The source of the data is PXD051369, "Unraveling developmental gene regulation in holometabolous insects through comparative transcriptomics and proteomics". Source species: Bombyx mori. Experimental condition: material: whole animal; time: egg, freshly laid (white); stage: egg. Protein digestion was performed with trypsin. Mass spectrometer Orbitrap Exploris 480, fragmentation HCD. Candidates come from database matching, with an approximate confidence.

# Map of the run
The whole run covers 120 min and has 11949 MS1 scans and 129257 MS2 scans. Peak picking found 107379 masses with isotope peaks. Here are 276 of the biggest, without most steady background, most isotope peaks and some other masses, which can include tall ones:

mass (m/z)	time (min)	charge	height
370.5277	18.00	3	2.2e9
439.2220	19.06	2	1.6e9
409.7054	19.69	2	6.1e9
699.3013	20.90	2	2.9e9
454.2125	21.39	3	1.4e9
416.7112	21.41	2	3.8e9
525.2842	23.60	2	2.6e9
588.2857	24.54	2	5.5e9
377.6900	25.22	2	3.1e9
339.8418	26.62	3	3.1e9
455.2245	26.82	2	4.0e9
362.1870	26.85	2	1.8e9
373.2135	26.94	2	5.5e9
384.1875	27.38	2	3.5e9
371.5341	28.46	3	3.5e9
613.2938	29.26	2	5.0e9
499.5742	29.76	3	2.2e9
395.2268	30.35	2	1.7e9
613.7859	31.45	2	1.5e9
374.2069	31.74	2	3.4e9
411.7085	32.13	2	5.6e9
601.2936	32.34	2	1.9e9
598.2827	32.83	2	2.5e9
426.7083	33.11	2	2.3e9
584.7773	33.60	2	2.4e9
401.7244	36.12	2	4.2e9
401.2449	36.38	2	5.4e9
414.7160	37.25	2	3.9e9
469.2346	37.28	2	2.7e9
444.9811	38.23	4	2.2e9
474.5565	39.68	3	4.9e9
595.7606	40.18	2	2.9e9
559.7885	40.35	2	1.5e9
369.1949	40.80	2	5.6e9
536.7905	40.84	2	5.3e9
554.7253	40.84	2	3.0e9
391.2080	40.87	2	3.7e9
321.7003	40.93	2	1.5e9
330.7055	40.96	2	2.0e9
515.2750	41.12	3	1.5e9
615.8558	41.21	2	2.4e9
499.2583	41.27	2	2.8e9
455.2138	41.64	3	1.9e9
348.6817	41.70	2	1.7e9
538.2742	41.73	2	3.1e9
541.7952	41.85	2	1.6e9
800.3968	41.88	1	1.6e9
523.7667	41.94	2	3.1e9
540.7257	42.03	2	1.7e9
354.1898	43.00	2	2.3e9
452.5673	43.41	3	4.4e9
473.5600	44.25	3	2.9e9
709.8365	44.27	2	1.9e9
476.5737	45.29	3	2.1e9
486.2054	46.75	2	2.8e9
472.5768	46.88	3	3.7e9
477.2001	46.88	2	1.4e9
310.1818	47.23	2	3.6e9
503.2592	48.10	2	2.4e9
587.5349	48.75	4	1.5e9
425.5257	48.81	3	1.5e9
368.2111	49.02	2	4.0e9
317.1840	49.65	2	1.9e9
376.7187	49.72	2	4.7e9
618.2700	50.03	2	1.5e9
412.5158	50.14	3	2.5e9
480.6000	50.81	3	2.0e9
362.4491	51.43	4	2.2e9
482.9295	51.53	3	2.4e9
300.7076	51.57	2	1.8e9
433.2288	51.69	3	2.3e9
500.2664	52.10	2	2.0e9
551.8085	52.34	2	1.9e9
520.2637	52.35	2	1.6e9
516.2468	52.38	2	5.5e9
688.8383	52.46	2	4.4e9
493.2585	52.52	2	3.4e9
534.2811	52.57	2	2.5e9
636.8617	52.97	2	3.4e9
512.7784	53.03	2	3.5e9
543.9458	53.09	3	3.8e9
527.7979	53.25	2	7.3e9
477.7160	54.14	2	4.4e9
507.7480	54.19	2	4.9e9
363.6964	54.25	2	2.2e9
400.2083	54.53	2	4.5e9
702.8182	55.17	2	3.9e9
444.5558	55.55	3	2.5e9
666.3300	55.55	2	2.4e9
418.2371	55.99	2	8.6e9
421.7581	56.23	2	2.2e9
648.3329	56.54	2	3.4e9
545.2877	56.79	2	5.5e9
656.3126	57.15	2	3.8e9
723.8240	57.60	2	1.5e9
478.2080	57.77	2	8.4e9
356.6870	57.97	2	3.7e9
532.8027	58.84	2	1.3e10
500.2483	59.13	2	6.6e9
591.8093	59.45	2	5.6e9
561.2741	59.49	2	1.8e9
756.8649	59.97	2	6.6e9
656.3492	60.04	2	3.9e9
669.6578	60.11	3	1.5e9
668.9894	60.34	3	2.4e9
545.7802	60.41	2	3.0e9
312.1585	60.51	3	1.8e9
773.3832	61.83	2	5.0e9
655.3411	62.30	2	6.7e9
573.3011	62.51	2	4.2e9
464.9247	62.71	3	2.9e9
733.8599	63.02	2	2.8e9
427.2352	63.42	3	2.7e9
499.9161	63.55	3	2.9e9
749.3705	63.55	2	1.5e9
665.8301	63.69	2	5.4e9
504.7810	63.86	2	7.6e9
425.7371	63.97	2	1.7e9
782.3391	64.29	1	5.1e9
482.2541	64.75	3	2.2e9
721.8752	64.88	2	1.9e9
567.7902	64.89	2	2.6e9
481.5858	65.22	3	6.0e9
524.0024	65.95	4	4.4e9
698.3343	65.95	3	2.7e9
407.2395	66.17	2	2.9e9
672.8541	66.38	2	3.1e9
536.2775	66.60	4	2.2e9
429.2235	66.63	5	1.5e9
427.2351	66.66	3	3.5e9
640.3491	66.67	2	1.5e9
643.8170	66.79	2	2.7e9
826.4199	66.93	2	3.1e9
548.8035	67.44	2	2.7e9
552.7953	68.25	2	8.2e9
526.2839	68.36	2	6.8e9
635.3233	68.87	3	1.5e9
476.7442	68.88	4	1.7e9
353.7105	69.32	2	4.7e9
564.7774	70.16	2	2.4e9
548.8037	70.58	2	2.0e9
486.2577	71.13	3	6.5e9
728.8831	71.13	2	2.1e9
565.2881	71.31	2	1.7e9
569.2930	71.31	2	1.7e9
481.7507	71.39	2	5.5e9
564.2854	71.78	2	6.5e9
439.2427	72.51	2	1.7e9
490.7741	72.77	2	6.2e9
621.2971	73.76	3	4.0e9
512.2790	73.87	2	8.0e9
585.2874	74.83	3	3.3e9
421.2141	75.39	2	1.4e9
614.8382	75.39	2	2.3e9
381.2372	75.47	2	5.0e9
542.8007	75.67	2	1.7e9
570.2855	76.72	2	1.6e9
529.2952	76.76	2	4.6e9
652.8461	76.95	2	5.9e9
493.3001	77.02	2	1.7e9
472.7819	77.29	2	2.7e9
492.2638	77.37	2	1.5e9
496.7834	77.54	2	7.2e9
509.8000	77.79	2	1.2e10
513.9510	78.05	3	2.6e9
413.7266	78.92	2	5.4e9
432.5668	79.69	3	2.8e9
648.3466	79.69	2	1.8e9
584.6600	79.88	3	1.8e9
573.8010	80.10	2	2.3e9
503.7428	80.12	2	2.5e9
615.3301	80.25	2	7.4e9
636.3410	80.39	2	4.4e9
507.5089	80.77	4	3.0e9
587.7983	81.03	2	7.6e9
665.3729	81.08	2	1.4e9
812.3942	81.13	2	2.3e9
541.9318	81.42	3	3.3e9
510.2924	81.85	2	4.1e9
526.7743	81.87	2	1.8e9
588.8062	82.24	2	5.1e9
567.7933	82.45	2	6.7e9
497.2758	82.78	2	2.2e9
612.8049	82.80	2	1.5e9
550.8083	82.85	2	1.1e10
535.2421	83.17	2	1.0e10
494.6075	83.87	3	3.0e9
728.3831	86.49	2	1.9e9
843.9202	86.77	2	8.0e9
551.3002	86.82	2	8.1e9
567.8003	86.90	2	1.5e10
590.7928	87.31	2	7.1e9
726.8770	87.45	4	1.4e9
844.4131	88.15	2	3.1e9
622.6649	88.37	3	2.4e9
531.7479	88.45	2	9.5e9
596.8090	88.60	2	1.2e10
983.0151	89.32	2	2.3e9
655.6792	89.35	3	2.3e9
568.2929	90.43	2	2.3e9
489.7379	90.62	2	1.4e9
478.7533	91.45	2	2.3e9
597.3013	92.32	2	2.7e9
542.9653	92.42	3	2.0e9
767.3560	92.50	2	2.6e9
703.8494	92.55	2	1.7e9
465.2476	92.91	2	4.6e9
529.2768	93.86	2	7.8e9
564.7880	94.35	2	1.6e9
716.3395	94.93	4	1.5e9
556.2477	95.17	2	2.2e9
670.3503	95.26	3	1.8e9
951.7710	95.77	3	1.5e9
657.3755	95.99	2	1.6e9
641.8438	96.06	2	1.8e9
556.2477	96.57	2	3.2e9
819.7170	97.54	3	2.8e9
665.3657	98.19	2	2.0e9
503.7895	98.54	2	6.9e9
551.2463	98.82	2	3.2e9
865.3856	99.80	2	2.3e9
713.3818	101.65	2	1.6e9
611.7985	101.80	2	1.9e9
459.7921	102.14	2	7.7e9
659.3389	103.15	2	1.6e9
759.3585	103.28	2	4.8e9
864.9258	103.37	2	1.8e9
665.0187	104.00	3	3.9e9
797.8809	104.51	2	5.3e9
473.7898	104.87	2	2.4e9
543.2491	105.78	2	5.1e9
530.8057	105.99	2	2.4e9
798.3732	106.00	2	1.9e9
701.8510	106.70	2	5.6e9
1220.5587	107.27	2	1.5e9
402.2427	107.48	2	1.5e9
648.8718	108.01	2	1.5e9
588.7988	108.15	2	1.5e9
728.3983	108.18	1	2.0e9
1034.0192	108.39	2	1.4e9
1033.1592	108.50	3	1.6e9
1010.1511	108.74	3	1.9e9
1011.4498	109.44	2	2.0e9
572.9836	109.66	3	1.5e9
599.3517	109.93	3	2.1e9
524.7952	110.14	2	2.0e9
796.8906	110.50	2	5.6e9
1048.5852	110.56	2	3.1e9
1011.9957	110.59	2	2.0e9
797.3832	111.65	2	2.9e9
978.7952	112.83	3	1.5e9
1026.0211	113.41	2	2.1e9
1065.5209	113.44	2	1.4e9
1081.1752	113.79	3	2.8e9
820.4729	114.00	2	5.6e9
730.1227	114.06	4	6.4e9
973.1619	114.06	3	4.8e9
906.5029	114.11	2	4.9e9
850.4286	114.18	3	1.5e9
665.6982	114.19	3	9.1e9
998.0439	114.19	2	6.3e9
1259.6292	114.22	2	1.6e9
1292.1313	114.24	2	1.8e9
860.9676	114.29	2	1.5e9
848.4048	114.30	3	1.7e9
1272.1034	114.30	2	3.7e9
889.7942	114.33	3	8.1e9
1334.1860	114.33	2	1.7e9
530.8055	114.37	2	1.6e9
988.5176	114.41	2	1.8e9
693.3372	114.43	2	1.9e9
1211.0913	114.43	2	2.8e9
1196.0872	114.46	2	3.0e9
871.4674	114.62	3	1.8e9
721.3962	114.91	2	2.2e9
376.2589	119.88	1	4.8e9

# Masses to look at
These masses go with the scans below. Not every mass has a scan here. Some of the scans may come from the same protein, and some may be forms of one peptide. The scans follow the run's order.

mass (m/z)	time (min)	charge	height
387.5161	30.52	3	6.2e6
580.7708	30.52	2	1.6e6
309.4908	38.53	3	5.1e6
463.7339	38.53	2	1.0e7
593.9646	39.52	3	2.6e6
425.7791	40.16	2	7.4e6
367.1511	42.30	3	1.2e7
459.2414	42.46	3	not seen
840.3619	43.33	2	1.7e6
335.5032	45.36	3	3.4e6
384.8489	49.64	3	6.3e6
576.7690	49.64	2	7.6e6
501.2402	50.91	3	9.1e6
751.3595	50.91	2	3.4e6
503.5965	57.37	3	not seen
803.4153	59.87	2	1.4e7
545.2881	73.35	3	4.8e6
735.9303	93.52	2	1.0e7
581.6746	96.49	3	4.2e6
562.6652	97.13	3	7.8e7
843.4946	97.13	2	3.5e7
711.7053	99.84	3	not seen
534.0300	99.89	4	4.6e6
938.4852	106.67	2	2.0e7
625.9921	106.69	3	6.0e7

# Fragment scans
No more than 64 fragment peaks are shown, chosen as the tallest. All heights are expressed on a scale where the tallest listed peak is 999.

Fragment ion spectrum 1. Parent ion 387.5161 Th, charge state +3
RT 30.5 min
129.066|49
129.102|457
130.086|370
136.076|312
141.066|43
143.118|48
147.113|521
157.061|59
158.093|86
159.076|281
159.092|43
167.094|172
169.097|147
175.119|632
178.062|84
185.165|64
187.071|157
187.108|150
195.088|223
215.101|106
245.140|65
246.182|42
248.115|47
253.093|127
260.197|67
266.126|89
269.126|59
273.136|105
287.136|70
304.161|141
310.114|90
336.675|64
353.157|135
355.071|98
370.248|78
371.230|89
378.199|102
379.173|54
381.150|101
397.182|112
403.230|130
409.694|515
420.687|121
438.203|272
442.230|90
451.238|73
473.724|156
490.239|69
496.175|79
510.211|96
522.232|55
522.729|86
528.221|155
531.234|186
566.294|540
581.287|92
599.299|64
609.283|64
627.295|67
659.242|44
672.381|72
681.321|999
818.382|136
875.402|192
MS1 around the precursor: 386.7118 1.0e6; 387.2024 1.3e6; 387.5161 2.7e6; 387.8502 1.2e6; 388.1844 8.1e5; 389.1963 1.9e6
Sequence: VDAGHDYVER
ID confidence: very strong
Source protein: Cuticle protein (101739502, A0A8R1WKA5)
Labelled peaks:
- 681.321: y5
- 175.119: y1
- 566.294: y4
- 409.694: y6++
- 136.076: imm Y
- 159.076: internal DA-CO
- 438.203: y7++
- 195.088: internal GH
- 875.402: y7
- 531.234: y9++
- 167.094: internal GH-CO
- 187.071: internal DA
- 473.724: y8++
- 187.108: a2
- 304.161: y2
- 818.382: y6
- 403.230: y3
- 253.093: internal HD
- 215.101: b2
- 381.150: internal DAGH
- 310.114: internal GHD
- 266.126: internal AGH
- 522.729: y9-NH3++
- 158.093: y1-NH3
- 287.136: y2-NH3
- 522.232: y9-H2O++
- 129.066: internal AG

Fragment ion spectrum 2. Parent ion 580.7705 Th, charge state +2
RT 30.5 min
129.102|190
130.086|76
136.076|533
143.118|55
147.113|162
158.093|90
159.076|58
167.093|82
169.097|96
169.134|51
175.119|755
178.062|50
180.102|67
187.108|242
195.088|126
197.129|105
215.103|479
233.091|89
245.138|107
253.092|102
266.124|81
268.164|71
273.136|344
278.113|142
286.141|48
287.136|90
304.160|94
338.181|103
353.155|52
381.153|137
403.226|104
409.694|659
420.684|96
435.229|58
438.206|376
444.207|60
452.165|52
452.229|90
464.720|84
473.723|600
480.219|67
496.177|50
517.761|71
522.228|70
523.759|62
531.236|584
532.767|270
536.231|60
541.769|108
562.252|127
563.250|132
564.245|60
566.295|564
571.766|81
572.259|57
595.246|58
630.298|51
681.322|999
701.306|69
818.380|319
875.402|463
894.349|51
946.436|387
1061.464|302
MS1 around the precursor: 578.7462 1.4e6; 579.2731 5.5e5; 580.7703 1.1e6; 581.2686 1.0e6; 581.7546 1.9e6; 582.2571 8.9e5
Same neutral mass as scan 1, in a different charge state and at about the same time. Recurring here: that scan's y4, y5, y6, y6++, y7, y7++, y8++ and y9++.
Sequence: VDAGHDYVER
ID confidence: very strong
Source protein: Cuticle protein (101739502, A0A8R1WKA5)
Labelled peaks:
- 681.322: y5
- 175.119: y1
- 409.694: y6++
- 473.723: y8++
- 531.236: y9++
- 566.295: y4
- 136.076: imm Y
- 215.103: b2
- 875.402: y7
- 946.436: y8
- 438.206: y7++
- 818.380: y6
- 1061.464: y9
- 187.108: a2
- 381.153: internal DAGH
- 195.088: internal GH
- 403.226: y3
- 253.092: internal HD
- 304.160: y2
- 452.229: a5
- 158.093: y1-NH3
- 287.136: y2-NH3
- 464.720: y8-H2O++
- 167.093: internal GH-CO
- 266.124: internal AGH
- 571.766: p-H2O++
- 522.228: y9-H2O++
- 480.219: b5
- 595.246: b6
- 572.259: p-NH3++
- 286.141: b3

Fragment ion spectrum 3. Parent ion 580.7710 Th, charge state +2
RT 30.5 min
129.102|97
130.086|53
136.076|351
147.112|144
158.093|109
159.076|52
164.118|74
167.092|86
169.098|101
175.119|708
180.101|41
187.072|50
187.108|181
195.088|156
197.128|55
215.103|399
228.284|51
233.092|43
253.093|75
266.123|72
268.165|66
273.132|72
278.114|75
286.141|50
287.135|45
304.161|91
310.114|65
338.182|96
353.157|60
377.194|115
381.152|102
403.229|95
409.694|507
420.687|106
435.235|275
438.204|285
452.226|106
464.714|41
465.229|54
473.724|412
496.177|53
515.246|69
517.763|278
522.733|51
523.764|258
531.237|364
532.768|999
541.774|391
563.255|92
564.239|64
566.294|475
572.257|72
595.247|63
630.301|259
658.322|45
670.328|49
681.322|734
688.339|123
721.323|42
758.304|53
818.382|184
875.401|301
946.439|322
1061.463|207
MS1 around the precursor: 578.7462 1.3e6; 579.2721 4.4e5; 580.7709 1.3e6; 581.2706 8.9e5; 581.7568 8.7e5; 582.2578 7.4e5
Same neutral mass as scan 1, at another charge and at about the same time. Shared peaks include that scan's y4, y5, y6, y6++, y7, y7++, y8++ and y9++.
Sequence: VDAGHDYVER
ID confidence: very strong
Source protein: Cuticle protein (101739502, A0A8R1WKA5)
Labelled peaks:
- 681.322: y5
- 175.119: y1
- 409.694: y6++
- 566.294: y4
- 473.724: y8++
- 215.103: b2
- 531.237: y9++
- 136.076: imm Y
- 946.439: y8
- 875.401: y7
- 438.204: y7++
- 1061.463: y9
- 818.382: y6
- 187.108: a2
- 195.088: internal GH
- 158.093: y1-NH3
- 381.152: internal DAGH
- 403.229: y3
- 304.161: y2
- 167.092: internal GH-CO
- 253.093: internal HD
- 572.257: p-NH3++
- 266.123: internal AGH
- 310.114: internal GHD
- 595.247: b6
- 758.304: b7
- 159.076: internal DA-CO
- 286.141: b3
- 187.072: internal DA
- 287.135: y2-NH3
- 464.714: y8-H2O++

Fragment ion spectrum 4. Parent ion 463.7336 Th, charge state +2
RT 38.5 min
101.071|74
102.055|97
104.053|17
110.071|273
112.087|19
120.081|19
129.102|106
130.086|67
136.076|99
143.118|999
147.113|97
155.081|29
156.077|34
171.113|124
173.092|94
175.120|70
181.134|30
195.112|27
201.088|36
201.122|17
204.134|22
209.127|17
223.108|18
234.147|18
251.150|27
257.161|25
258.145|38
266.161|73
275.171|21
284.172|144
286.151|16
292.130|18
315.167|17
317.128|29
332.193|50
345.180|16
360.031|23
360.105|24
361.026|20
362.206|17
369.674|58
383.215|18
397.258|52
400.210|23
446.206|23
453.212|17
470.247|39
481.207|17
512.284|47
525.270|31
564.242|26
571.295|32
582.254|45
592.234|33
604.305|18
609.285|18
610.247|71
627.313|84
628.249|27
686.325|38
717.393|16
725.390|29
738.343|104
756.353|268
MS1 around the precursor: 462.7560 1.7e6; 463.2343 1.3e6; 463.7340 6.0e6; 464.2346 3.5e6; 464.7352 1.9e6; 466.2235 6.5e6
Sequence: GIEDDLHK
ID confidence: very strong
Source protein: Eukaryotic translation initiation factor 3 subunit M (101737255, A0A8R1WIC7)
Labelled peaks:
- 143.118: a2
- 110.071: imm H
- 756.353: y6
- 284.172: y2
- 171.113: b2
- 129.102: y1-H2O
- 738.343: y6-H2O
- 147.113: y1
- 102.055: imm E
- 627.313: y5
- 266.161: y2-H2O
- 130.086: y1-NH3
- 369.674: y6-H2O++
- 397.258: y3
- 512.284: y4
- 251.150: internal LH
- 360.105: internal EDD
- 481.207: internal DDLH

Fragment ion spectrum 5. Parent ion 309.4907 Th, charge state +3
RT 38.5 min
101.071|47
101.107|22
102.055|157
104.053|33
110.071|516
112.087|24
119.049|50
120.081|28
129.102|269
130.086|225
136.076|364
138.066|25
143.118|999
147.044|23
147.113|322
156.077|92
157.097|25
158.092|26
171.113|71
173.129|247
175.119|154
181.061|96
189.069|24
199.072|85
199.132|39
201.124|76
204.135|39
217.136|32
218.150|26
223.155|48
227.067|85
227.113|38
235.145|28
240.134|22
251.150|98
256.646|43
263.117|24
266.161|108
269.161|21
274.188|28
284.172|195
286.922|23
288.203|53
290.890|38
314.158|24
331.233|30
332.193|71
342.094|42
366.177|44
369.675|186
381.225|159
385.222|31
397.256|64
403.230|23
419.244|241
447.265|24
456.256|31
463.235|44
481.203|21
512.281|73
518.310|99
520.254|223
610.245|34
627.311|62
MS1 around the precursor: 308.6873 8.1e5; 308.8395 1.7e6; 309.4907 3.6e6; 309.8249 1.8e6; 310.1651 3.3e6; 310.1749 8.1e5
The same neutral mass as scan 4, at another charge and at about the same time. The peaks in common include scan 4's b2, y1, y2, y3, y4 and y5.
Sequence: GIEDDLHK
ID confidence: very strong
Source protein: Eukaryotic translation initiation factor 3 subunit M (101737255, A0A8R1WIC7)
Labelled peaks:
- 143.118: a2
- 110.071: imm H
- 147.113: y1
- 129.102: y1-H2O
- 130.086: y1-NH3
- 284.172: y2
- 369.675: y6-H2O++
- 102.055: imm E
- 266.161: y2-H2O
- 251.150: internal LH
- 512.281: y4
- 171.113: b2
- 397.256: y3
- 627.311: y5
- 223.155: internal LH-CO
- 366.177: internal DLH
- 256.646: y4++
- 199.132: y3++
- 314.158: y5++
- 101.107: imm K
- 481.203: internal DDLH

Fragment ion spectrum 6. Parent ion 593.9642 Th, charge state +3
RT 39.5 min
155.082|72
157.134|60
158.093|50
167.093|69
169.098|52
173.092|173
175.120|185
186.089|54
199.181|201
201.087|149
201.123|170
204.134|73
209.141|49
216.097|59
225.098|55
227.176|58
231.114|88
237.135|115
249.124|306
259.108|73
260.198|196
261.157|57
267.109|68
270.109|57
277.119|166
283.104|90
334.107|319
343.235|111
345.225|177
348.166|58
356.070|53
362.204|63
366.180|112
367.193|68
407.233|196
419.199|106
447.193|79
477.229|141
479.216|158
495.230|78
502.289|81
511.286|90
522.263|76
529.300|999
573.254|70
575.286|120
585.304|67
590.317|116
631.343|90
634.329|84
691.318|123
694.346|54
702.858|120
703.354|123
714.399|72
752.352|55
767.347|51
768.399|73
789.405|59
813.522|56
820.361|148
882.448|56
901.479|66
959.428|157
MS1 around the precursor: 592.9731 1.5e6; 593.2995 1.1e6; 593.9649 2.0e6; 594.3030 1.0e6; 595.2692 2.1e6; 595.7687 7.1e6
Sequence: EFVHSQGLNHEQNIK
ID confidence: very strong
Source protein: Eukaryotic translation initiation factor 3 subunit M (101737255, A0A8R1WIC7)
Labelled peaks:
- 249.124: a2
- 260.198: y2
- 277.119: b2
- 703.354: y12++ iso1
- 575.286: b10++
- 702.858: y12++
- 631.343: y5
- 634.329: y11++
- 502.289: y4
- 495.230: b4-H2O
- 768.399: y6
- 259.108: b2-H2O
- 882.448: y7
- 694.346: y12-NH3++
- 767.347: b7-H2O

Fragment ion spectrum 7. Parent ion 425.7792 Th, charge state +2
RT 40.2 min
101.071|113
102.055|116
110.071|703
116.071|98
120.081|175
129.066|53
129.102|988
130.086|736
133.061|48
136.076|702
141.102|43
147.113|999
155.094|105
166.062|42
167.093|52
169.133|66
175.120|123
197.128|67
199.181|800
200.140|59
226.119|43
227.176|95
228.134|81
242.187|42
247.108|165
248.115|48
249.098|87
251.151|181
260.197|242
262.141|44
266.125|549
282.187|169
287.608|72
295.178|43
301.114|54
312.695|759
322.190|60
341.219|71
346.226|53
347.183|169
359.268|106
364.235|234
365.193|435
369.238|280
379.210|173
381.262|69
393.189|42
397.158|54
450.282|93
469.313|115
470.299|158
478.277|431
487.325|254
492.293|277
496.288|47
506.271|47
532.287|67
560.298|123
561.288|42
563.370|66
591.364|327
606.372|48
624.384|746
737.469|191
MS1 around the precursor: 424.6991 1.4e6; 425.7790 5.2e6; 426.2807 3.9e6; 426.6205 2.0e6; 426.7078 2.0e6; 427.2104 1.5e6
Sequence: LLHQVLK
ID confidence: very strong
Source protein: Eukaryotic translation initiation factor 3 subunit M (101737255, A0A8R1WIC7)
Labelled peaks:
- 147.113: y1
- 129.102: y1-H2O
- 199.181: a2
- 312.695: y5++
- 624.384: y5
- 130.086: y1-NH3
- 110.071: imm H
- 266.125: internal HQ
- 365.193: internal HQV
- 478.277: internal LHQV
- 591.364: b5
- 369.238: y6++
- 492.293: b4
- 487.325: y4
- 260.197: y2
- 364.235: b3
- 737.469: y6
- 251.151: internal LH
- 379.210: internal LHQ
- 470.299: y4-NH3
- 469.313: y4-H2O
- 101.071: imm Q
- 359.268: y3
- 227.176: b2
- 228.134: internal QV
- 341.219: internal QVL
- 563.370: a5
- 200.140: internal QV-CO
- 346.226: b3-H2O
- 242.187: y2-H2O

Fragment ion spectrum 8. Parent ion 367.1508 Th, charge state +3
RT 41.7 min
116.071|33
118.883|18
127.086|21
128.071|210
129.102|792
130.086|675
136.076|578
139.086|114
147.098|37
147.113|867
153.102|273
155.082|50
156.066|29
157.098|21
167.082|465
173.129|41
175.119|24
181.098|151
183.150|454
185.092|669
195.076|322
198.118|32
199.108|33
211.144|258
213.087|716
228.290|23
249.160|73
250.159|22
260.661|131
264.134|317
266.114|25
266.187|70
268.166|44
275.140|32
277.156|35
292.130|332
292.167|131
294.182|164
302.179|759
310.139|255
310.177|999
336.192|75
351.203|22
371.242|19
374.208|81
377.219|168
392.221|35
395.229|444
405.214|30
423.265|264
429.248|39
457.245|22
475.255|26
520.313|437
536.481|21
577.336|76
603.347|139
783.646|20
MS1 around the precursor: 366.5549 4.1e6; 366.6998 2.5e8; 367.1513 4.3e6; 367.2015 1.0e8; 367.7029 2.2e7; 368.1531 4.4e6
Sequence: not identified

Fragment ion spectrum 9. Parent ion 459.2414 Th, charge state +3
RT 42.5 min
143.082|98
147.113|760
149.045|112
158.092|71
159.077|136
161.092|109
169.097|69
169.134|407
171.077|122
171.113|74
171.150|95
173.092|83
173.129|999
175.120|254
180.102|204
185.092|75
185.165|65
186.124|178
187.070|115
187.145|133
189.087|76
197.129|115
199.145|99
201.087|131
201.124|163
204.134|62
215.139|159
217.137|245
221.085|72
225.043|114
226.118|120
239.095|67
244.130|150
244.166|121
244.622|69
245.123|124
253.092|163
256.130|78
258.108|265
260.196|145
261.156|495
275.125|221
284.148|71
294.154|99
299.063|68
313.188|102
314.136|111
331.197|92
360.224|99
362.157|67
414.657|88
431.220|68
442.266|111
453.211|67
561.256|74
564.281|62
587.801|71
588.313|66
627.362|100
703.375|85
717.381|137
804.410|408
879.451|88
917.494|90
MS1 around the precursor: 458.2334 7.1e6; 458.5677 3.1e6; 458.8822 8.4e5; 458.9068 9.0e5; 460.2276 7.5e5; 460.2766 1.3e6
Sequence: SLGAEISEEKSPK selected as M+1
ID confidence: very strong
Source protein: Eukaryotic translation initiation factor 3 subunit M (101737255, A0A8R1WIC7)
Labelled peaks:
- 173.129: a2
- 147.113: y1
- 804.410: y7
- 258.108: internal GAE
- 201.124: b2
- 717.381: y6
- 244.166: y2
- 442.266: y4-NH3
- 313.188: y3-H2O
- 331.197: y3
- 917.494: y8
- 587.801: y11++

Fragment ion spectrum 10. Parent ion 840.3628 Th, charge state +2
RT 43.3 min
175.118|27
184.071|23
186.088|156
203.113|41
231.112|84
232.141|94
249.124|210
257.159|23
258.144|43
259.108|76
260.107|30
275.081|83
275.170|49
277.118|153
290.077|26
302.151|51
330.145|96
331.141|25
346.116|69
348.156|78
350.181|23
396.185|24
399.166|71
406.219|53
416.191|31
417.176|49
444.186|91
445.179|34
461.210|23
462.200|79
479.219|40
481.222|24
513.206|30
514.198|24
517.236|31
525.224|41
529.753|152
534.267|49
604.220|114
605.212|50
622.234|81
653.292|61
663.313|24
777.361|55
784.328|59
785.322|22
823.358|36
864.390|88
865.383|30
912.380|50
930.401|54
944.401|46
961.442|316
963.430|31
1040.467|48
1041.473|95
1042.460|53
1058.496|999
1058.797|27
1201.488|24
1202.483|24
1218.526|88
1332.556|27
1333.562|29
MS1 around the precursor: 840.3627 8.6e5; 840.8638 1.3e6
Sequence: EFANC(cam)PPSNEQMQK
ID confidence: very strong
Source protein: Eukaryotic translation initiation factor 3 subunit M (101737255, A0A8R1WIC7)
Labelled peaks:
- 1058.496: y9
- 961.442: y8
- 249.124: a2
- 186.088: internal AN
- 277.118: b2
- 529.753: y9++
- 604.220: b5-H2O
- 330.145: b3-H2O
- 1041.473: y9-NH3
- 444.186: b4-H2O
- 1218.526: y10
- 864.390: y7
- 275.081: internal NC(cam)
- 622.234: b5
- 462.200: b4
- 348.156: b3
- 259.108: b2-H2O
- 346.116: internal ANC(cam)
- 653.292: internal PPSNEQ
- 777.361: y6
- 406.219: y3
- 605.212: b5-NH3
- 275.170: y2
- 534.267: y4
- 1040.467: y9-H2O
- 944.401: y8-NH3
- 258.144: y2-NH3
- 445.179: b4-NH3
- 517.236: y4-NH3
- 260.107: internal QM
- 1333.562: y11 iso1
- 1332.556: y11
- 396.185: internal PPSN
- 1202.483: y10-NH3 iso1
- 481.222: y8++
- 1201.488: y10-NH3
- 663.313: y5
- 257.159: y2-H2O

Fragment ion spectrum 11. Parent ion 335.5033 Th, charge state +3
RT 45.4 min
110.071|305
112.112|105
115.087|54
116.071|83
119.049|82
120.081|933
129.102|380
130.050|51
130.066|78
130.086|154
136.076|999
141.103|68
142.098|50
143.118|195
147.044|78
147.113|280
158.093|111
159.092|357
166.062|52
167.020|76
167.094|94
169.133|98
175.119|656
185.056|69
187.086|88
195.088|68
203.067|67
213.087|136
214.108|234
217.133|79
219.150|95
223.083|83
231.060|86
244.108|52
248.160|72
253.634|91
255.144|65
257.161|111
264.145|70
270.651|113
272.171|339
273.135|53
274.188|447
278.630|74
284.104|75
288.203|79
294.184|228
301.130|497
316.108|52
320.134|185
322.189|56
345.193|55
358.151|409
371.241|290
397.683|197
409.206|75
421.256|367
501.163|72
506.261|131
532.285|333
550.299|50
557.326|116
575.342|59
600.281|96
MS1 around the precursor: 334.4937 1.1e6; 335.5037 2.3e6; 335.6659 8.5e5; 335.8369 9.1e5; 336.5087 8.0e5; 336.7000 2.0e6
Sequence: YHGPEFVR
ID confidence: very strong
Source protein: Sulfide:quinone oxidoreductase, mitochondrial (A0A8R2AUN6)
Labelled peaks:
- 136.076: imm Y
- 120.081: imm F
- 175.119: y1
- 301.130: b2
- 274.188: y2
- 358.151: b3
- 421.256: y3
- 532.285: y4-H2O
- 110.071: imm H
- 158.093: y1-NH3
- 257.161: y2-NH3
- 167.094: internal HG-CO
- 195.088: internal HG
- 273.135: a2
- 550.299: y4

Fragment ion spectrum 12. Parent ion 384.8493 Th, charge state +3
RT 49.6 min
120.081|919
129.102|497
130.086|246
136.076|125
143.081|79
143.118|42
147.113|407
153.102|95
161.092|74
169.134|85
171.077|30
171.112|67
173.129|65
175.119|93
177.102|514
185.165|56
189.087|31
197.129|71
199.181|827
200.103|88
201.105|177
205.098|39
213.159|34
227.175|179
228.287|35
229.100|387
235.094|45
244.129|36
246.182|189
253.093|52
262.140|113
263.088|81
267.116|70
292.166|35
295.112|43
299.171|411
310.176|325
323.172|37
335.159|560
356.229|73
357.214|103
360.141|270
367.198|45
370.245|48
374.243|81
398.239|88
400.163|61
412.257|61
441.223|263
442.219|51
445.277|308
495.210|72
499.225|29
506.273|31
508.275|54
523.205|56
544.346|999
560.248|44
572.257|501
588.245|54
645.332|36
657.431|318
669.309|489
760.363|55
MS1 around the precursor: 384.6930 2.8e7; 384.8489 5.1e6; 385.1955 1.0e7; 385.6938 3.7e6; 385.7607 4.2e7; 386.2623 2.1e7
Sequence: GFSTDHFVDK
ID confidence: very strong
Source protein: Cuticle protein (101739502, A0A8R1WKA5)
Labelled peaks:
- 120.081: imm F
- 177.102: a2
- 129.102: y1-H2O
- 147.113: y1
- 130.086: y1-NH3
- 262.140: y2
- 400.163: internal DHF
- 760.363: y6
- 508.275: y4
- 205.098: b2
- 323.172: y5++
- 244.129: y2-H2O
- 645.332: y5

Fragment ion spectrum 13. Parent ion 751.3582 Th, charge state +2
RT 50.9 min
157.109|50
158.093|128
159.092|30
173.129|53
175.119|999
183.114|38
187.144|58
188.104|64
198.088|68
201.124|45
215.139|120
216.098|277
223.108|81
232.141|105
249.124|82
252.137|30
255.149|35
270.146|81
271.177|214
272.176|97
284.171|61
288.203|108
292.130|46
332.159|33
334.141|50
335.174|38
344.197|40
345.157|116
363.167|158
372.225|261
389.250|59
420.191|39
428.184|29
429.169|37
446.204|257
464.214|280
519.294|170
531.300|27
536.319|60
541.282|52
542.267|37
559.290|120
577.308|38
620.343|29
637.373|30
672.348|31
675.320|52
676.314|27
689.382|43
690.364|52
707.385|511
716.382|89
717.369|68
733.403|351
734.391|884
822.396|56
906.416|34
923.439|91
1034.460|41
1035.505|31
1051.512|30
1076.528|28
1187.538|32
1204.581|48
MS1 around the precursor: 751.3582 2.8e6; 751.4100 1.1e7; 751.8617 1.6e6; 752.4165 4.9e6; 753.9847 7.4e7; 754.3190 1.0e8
Sequence: LSSYQTFYNNHK
ID confidence: strong
Source protein: Eukaryotic translation initiation factor 3 subunit M (101737255, A0A8R1WIC7)
Labelled peaks:
- 923.439: y7
- 270.146: b3-H2O
- 284.171: y2
- 822.396: y6
- 173.129: a2
- 675.320: y5
- 201.124: b2
- 1034.460: y8-NH3
- 183.114: b2-H2O
- 906.416: y7-NH3
- 1051.512: y8

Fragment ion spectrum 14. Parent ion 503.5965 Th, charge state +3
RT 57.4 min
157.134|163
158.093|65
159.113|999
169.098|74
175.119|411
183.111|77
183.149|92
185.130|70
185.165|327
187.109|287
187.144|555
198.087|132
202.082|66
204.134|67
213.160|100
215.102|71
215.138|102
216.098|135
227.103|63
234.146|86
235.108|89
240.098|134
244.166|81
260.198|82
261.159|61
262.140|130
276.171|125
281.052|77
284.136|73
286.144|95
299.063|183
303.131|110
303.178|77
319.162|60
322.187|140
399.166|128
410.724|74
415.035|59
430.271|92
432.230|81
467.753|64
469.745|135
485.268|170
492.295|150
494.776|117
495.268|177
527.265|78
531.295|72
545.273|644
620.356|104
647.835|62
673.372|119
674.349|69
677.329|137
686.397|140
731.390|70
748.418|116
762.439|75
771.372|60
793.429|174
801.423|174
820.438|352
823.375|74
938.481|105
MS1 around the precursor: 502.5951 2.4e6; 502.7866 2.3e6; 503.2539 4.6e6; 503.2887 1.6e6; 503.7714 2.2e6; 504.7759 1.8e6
Sequence: TLDVAAHDGQLNVR
ID confidence: strong
Source protein: Cell division cycle protein 16 homolog (A0A8R2QX17)
Labelled peaks:
- 187.144: a2
- 175.119: y1
- 801.423: y7
- 686.397: y6
- 469.745: y8++
- 938.481: y8
- 215.138: b2
- 158.093: y1-NH3
- 647.835: y12++

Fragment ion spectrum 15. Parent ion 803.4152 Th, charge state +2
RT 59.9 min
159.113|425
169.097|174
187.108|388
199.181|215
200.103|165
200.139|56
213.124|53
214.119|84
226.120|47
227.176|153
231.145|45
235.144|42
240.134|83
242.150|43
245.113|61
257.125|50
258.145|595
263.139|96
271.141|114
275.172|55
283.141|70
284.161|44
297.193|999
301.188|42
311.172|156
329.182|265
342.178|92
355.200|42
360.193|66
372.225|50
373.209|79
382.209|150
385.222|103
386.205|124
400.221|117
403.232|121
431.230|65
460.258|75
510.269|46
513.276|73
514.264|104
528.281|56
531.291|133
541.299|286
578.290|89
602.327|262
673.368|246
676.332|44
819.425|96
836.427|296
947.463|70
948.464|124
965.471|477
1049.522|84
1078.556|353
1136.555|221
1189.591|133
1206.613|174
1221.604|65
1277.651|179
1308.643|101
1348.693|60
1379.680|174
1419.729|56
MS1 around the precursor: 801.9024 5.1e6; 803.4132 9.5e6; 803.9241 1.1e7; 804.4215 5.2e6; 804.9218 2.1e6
Sequence: SVAAAQIEYAAQQQK
ID confidence: very strong
Source protein: Eukaryotic translation initiation factor 3 subunit M (101737255, A0A8R1WIC7)
Labelled peaks:
- 258.145: b3
- 965.471: y8
- 159.113: a2
- 187.108: b2
- 1078.556: y9
- 836.427: y7
- 329.182: b4
- 602.327: y5
- 673.368: y6
- 1277.651: y11
- 169.097: b2-H2O
- 1206.613: y10
- 200.103: internal AQ
- 311.172: b4-H2O
- 382.209: b5-H2O
- 531.291: y4
- 1189.591: y10-NH3
- 386.205: y3-NH3
- 403.232: y3
- 400.221: b5
- 271.141: internal AAQ
- 514.264: y4-NH3
- 385.222: y3-H2O
- 342.178: internal AAAQ
- 214.119: internal AAA
- 240.134: b3-H2O
- 513.276: y4-H2O
- 947.463: y8-H2O
- 1348.693: y12
- 528.281: b6
- 1419.729: y13
- 275.172: y2
- 257.125: internal QQ
- 372.225: a5
- 510.269: b6-H2O
- 242.150: internal QI
- 301.188: a4

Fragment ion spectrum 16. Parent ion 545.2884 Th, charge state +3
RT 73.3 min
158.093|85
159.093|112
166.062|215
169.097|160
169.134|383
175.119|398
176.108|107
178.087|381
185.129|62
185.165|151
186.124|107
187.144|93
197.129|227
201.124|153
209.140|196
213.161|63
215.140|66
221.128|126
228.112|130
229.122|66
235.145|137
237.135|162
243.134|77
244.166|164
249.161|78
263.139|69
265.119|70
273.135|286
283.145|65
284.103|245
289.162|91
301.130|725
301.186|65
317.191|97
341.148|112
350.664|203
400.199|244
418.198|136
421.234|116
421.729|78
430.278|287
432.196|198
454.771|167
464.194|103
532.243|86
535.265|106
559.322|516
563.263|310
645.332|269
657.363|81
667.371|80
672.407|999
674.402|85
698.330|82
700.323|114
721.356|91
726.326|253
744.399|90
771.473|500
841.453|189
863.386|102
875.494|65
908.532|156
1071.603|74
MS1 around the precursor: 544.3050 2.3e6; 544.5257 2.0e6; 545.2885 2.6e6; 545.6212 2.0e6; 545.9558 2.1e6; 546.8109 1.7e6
Sequence: YHVYYHVIELAAR
ID confidence: very strong
Source protein: Eukaryotic translation initiation factor 3 subunit M (101737255, A0A8R1WIC7)
Labelled peaks:
- 672.407: y6
- 301.130: b2
- 559.322: y5
- 771.473: y7
- 175.119: y1
- 563.263: b4
- 430.278: y4
- 273.135: a2
- 726.326: b5
- 400.199: b3
- 432.196: b6++
- 209.140: internal HV-CO
- 454.771: y8++
- 237.135: internal HV
- 908.532: y8
- 185.165: internal VI-CO
- 235.145: internal VY-CO
- 535.265: a4
- 464.194: internal YYH
- 863.386: b6
- 317.191: y3
- 158.093: y1-NH3
- 698.330: a5
- 667.371: y11++
- 243.134: internal IE
- 1071.603: y9
- 263.139: internal VY
- 215.140: internal IE-CO
- 213.161: internal VI
- 185.129: internal LA

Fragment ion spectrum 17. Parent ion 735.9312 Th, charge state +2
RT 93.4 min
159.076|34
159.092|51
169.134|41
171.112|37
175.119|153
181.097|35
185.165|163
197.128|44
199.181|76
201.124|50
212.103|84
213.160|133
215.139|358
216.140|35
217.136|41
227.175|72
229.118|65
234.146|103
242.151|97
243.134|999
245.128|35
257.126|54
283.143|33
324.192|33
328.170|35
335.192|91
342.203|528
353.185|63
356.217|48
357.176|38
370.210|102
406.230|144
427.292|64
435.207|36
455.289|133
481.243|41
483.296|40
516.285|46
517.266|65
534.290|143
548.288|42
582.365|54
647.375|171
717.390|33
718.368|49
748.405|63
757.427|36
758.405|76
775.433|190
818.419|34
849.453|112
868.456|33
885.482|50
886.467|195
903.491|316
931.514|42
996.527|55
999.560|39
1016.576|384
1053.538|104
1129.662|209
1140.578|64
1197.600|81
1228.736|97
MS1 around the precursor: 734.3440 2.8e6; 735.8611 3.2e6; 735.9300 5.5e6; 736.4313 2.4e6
Sequence: LEVLLQQLQATSK
ID confidence: very strong
Source protein: Perilipin (692833, Q2F665)
Labelled peaks:
- 243.134: b2
- 342.203: b3
- 1016.576: y9
- 215.139: a2
- 903.491: y8
- 1129.662: y10
- 886.467: y8-NH3
- 775.433: y7
- 647.375: y6
- 185.165: internal VL-CO
- 406.230: y4
- 534.290: y5
- 455.289: b4
- 213.160: internal VL
- 234.146: y2
- 370.210: internal LQQ
- 242.151: internal LQ
- 1228.736: y11
- 335.192: y3
- 199.181: internal LL-CO
- 758.405: y7-NH3
- 227.175: internal LL
- 229.118: internal EV
- 517.266: y5-NH3
- 427.292: a4
- 257.126: internal QQ
- 885.482: y8-H2O
- 201.124: internal EV-CO
- 516.285: y5-H2O
- 483.296: internal LLQQ
- 999.560: y9-NH3
- 757.427: y7-H2O
- 216.140: a2 iso1
- 324.192: y6++

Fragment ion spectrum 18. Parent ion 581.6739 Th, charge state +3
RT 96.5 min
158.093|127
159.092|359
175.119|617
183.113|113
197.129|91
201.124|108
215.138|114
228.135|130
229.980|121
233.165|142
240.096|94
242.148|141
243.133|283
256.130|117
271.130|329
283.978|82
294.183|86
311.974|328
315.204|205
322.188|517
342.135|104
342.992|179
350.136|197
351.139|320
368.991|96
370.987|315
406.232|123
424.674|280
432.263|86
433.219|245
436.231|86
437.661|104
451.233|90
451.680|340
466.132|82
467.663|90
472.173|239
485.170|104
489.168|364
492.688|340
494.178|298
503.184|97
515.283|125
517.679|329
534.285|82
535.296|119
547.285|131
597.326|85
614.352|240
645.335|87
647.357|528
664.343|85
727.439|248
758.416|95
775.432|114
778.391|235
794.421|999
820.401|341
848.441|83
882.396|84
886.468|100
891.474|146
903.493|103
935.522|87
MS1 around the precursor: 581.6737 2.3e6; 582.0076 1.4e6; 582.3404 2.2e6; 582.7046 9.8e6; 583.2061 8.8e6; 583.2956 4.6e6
Sequence: SK(cam)LEVLLQQLQATSK
ID confidence: very weak
Not ruled out: (cam)-SKLEVLLQQLQATSK (very weak)
Same sequence; the site is what is uncertain.
Source protein: Perilipin (692833, Q2F665), if the peptide is right
Labelled peaks for the first candidate:
- 159.092: y3-H2O++
- 727.439: b6
- 614.352: b5
- 515.283: b4
- 406.232: y4
- 256.130: b2-NH3
- 775.432: y7
- 903.493: y8
- 886.468: y8-NH3
- 758.416: y7-NH3
- 597.326: b5-NH3
- 534.285: y5

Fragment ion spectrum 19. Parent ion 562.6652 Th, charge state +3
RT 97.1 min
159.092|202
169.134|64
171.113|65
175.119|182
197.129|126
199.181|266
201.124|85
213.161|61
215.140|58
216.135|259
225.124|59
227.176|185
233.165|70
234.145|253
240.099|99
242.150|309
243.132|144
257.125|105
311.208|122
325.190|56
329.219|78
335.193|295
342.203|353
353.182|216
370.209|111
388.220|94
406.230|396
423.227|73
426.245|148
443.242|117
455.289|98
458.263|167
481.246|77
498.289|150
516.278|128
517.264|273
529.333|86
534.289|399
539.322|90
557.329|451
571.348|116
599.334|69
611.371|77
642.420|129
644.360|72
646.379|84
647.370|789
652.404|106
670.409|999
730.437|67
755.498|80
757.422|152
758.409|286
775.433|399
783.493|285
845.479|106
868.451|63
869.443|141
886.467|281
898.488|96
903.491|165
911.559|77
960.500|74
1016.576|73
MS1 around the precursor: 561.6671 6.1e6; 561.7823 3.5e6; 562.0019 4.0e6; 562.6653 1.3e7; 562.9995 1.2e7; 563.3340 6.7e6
Relative to scan 17, this peptide measures about 215.13 Da heavier. The peaks in common include scan 17's y2, y3, y4, y5, y6, y7, y8 and y9. Shifted by that mass: that scan's b2 to 458.263 (b4 here), b3 to 557.329 (b5 here), b4 to 670.409 (b6 here).
Sequence: SKLEVLLQQLQATSK
ID confidence: very strong
Source protein: Perilipin (692833, Q2F665)
Labelled peaks:
- 670.409: b6
- 647.370: y6
- 557.329: b5
- 534.289: y5
- 775.433: y7
- 406.230: y4
- 342.203: internal LEV
- 242.150: internal LQ
- 335.193: y3
- 758.409: y7-NH3
- 783.493: b7
- 886.467: y8-NH3
- 517.264: y5-NH3
- 199.181: internal LL-CO
- 216.135: b2
- 234.145: y2
- 227.176: internal LL
- 458.263: b4
- 903.491: y8
- 757.422: y7-H2O
- 243.132: internal LE
- 642.420: a6
- 516.278: y5-H2O
- 311.208: b3-H2O
- 443.242: y8-H2O++
- 370.209: internal LQQ
- 652.404: b6-H2O
- 257.125: internal QQ
- 455.289: internal LEVL
- 388.220: y7++
- 539.322: b5-H2O
- 529.333: a5
- 755.498: a7
- 329.219: b3
- 911.559: b8
- 1016.576: y9
- 213.161: internal VL
- 225.124: internal LE-H2O
- 215.140: internal LE-CO

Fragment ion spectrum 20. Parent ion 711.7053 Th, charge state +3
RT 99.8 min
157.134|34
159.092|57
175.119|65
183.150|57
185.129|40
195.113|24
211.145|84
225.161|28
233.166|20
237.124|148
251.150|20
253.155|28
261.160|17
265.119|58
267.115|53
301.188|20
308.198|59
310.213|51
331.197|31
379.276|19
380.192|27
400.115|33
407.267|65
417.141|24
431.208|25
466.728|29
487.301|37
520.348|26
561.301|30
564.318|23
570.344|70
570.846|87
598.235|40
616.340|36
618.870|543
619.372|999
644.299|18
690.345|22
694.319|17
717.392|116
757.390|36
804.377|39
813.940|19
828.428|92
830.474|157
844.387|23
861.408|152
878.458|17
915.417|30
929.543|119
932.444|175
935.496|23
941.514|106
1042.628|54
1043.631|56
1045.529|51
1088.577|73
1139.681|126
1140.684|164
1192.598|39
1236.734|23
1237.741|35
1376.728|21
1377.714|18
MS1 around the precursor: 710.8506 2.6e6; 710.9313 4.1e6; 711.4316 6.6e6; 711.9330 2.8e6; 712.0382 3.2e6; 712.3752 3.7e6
Sequence: TYLEHLAIFLAGNEEREK
ID confidence: very strong
Source protein: Perilipin (692833, Q2F665)
Labelled peaks:
- 932.444: y8
- 861.408: y7
- 237.124: a2
- 941.514: b8
- 828.428: b7
- 1088.577: b9
- 265.119: b2
- 1045.529: y9
- 1192.598: y10
- 757.390: b6
- 915.417: y8-NH3
- 561.301: y4
- 466.728: y8++
- 380.192: internal LEH
- 431.208: y7++
- 844.387: y7-NH3
- 690.345: y5
- 1376.728: y12
- 813.940: y14++
- 644.299: b5
- 878.458: y15++
Probable second peptide in the scan: LAPPLVITEAQIR (2+), giving y1 175.119, b2 185.129, y4 487.301, y5 616.340, y6 717.392, y7 830.474, y8 929.543, y9 1042.628, y10 1139.681, y11 1236.734

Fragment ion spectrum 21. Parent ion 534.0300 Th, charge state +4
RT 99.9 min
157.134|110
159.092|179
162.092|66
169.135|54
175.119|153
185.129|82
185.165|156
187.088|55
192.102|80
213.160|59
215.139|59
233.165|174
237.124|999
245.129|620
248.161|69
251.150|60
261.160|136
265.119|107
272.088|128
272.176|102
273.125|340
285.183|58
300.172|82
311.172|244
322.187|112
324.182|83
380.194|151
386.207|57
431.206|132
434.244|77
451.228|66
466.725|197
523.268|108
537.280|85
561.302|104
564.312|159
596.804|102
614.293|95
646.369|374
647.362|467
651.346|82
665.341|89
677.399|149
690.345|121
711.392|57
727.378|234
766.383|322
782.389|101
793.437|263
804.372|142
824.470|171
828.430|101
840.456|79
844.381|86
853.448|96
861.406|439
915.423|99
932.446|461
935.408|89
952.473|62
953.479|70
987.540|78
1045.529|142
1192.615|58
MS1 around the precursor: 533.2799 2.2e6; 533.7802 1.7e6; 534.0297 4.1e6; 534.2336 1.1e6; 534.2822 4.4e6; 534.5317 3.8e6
Same neutral mass as scan 20, at another charge and at about the same time. The peaks in common include scan 20's y4, y5, y7, y7++, y8, y8++, y9 and y10.
Sequence: TYLEHLAIFLAGNEEREK
ID confidence: very strong
Source protein: Perilipin (692833, Q2F665)
Labelled peaks:
- 237.124: a2
- 932.446: y8
- 861.406: y7
- 466.725: y8++
- 380.194: internal LEH
- 1045.529: y9
- 431.206: y7++
- 690.345: y5
- 322.187: internal HLA
- 523.268: y9++
- 265.119: b2
- 561.302: y4
- 596.804: y10++
- 828.430: b7
- 915.423: y8-NH3
- 844.381: y7-NH3
- 451.228: internal EHLA
- 1192.615: y10

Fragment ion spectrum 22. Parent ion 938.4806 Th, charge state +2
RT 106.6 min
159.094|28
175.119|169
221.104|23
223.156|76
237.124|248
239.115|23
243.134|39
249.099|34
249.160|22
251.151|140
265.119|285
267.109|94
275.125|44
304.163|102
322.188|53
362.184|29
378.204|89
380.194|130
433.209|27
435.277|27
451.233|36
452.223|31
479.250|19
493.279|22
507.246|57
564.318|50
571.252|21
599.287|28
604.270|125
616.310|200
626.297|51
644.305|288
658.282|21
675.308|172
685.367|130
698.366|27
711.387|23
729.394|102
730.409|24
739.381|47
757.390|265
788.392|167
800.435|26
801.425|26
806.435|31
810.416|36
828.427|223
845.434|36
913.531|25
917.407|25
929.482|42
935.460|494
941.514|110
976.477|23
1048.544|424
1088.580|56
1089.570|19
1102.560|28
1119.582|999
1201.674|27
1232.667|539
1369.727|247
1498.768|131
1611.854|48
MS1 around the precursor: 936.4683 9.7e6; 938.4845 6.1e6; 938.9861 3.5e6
Against scan 21, the neutral mass is about 257.14 Da lighter. Shared peaks include scan 21's b2 and b7. Shifted by that mass: that scan's y4 to 304.163 (y2 here), y5 to 433.209 (y3 here), y7 to 604.270 (y5 here), y8 to 675.308 (y6 here), y9 to 788.392 (y7 here).
Sequence: TYLEHLAIFLAGNEER
ID confidence: very strong
Source protein: Perilipin (692833, Q2F665)
Labelled peaks:
- 1119.582: y10
- 1232.667: y11
- 935.460: y8
- 1048.544: y9
- 644.305: b5
- 265.119: b2
- 757.390: b6
- 237.124: a2
- 1369.727: y12
- 828.427: b7
- 616.310: a5
- 675.308: y6
- 175.119: y1
- 788.392: y7
- 251.151: internal HL
- 1498.768: y13
- 685.367: y12++
- 380.194: internal LEH
- 604.270: y5
- 941.514: b8
- 729.394: a6
- 304.163: y2
- 267.109: internal EH
- 378.204: b3
- 223.156: internal HL-CO
- 507.246: b4
- 1088.580: b9
- 322.188: internal HLA
- 626.297: b5-H2O
- 1611.854: y14
- 739.381: b6-H2O
- 929.482: p-H2O++
- 243.134: internal LE
- 810.416: b7-H2O
- 451.233: internal EHLA
- 249.099: internal EH-H2O
- 806.435: y14++
- 362.184: internal LEH-H2O
- 1102.560: y10-NH3
- 433.209: y3
- 1201.674: b10
- 800.435: a7
- 239.115: internal EH-CO
- 493.279: internal LEHL
- 658.282: y6-NH3
- 479.250: a4

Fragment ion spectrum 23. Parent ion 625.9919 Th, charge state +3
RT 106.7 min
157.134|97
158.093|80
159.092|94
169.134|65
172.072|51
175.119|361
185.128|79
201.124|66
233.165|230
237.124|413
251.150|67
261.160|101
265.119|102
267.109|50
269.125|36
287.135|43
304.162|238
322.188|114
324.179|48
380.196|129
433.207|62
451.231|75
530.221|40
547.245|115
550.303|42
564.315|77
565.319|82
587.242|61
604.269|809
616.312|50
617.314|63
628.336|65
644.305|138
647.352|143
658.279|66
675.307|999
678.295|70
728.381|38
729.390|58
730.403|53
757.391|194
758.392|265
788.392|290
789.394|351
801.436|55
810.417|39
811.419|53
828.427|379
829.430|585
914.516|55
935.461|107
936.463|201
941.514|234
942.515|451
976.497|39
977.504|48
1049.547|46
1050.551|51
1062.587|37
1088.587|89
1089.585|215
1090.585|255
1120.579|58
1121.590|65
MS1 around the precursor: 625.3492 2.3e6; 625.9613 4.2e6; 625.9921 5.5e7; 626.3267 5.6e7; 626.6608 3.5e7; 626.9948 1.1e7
Same neutral mass as scan 22, at another charge and at about the same time. Recurring here: scan 22's b9, y1, y2, y3, y5, y6, y7 and y8.
Sequence: TYLEHLAIFLAGNEER
ID confidence: very strong
Source protein: Perilipin (692833, Q2F665)
Labelled peaks:
- 675.307: y6
- 604.269: y5
- 237.124: a2
- 828.427: b7
- 175.119: y1
- 788.392: y7
- 304.162: y2
- 941.514: b8
- 233.165: internal IF-CO
- 757.391: b6
- 644.305: b5
- 380.196: internal LEH
- 547.245: y4
- 322.188: internal HLA
- 935.461: y8
- 265.119: b2
- 261.160: internal IF
- 157.134: internal LA-CO
- 1088.587: b9
- 158.093: y1-NH3
- 185.128: internal LA
- 451.231: internal EHLA
- 251.150: internal HL
- 658.279: y6-NH3
- 433.207: y3
- 587.242: y5-NH3
- 729.390: a6
- 172.072: internal GN
- 267.109: internal EH
- 616.312: a5
- 287.135: y2-NH3
- 530.221: y4-NH3
- 810.417: b7-H2O

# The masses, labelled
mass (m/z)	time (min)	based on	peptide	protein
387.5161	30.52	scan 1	VDAGHDYVER	Cuticle protein (A0A8R1WKA5)
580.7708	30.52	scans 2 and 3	VDAGHDYVER	Cuticle protein (A0A8R1WKA5)
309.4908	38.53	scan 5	GIEDDLHK	Eukaryotic translation initiation factor 3 subunit M (A0A8R1WIC7)
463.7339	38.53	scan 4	GIEDDLHK	Eukaryotic translation initiation factor 3 subunit M (A0A8R1WIC7)
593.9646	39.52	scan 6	EFVHSQGLNHEQNIK	Eukaryotic translation initiation factor 3 subunit M (A0A8R1WIC7)
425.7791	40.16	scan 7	LLHQVLK	Eukaryotic translation initiation factor 3 subunit M (A0A8R1WIC7)
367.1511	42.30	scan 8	unknown	-
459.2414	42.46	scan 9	SLGAEISEEKSPK selected as M+1	Eukaryotic translation initiation factor 3 subunit M (A0A8R1WIC7)
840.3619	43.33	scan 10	EFANC(cam)PPSNEQMQK	Eukaryotic translation initiation factor 3 subunit M (A0A8R1WIC7)
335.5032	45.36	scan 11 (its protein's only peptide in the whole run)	YHGPEFVR	Sulfide:quinone oxidoreductase, mitochondrial (A0A8R2AUN6) (rests on one peptide)
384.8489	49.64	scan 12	GFSTDHFVDK	Cuticle protein (A0A8R1WKA5)
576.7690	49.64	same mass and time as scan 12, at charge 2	GFSTDHFVDK	Cuticle protein (A0A8R1WKA5)
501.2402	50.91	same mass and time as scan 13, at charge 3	LSSYQTFYNNHK	Eukaryotic translation initiation factor 3 subunit M (A0A8R1WIC7)
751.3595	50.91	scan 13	LSSYQTFYNNHK	Eukaryotic translation initiation factor 3 subunit M (A0A8R1WIC7)
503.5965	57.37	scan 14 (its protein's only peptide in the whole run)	TLDVAAHDGQLNVR	Cell division cycle protein 16 homolog (A0A8R2QX17) (rests on one peptide)
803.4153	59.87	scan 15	SVAAAQIEYAAQQQK	Eukaryotic translation initiation factor 3 subunit M (A0A8R1WIC7)
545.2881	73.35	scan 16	YHVYYHVIELAAR	Eukaryotic translation initiation factor 3 subunit M (A0A8R1WIC7)
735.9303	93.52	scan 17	LEVLLQQLQATSK	Perilipin (Q2F665)
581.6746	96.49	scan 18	SK(cam)LEVLLQQLQATSK (only a guess)	Perilipin (Q2F665), if the peptide is right
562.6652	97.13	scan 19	SKLEVLLQQLQATSK	Perilipin (Q2F665)
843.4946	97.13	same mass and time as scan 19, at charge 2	SKLEVLLQQLQATSK	Perilipin (Q2F665)
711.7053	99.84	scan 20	TYLEHLAIFLAGNEEREK	Perilipin (Q2F665)
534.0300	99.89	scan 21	TYLEHLAIFLAGNEEREK	Perilipin (Q2F665)
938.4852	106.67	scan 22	TYLEHLAIFLAGNEER	Perilipin (Q2F665)
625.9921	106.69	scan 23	TYLEHLAIFLAGNEER	Perilipin (Q2F665)

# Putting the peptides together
- Scans 1, 2, 3 and 12: 2 peptides of Cuticle protein (101739502, A0A8R1WKA5). These scans cover residues 227-236 and 346-355 of its 407 residues.
- Scans 4, 5, 6, 7, 9, 10, 13, 15 and 16: 8 peptides of Eukaryotic translation initiation factor 3 subunit M (101737255, A0A8R1WIC7). These scans cover residues 25-45, 123-135, 152-165, 169-175, 250-276 and 371-385 of its 386 residues.
- Scans 17, 19, 20, 21, 22 and 23: 4 peptides of Perilipin (692833, Q2F665). These scans cover residues 321-353 of its 373 residues. Scan 18 may belong here too.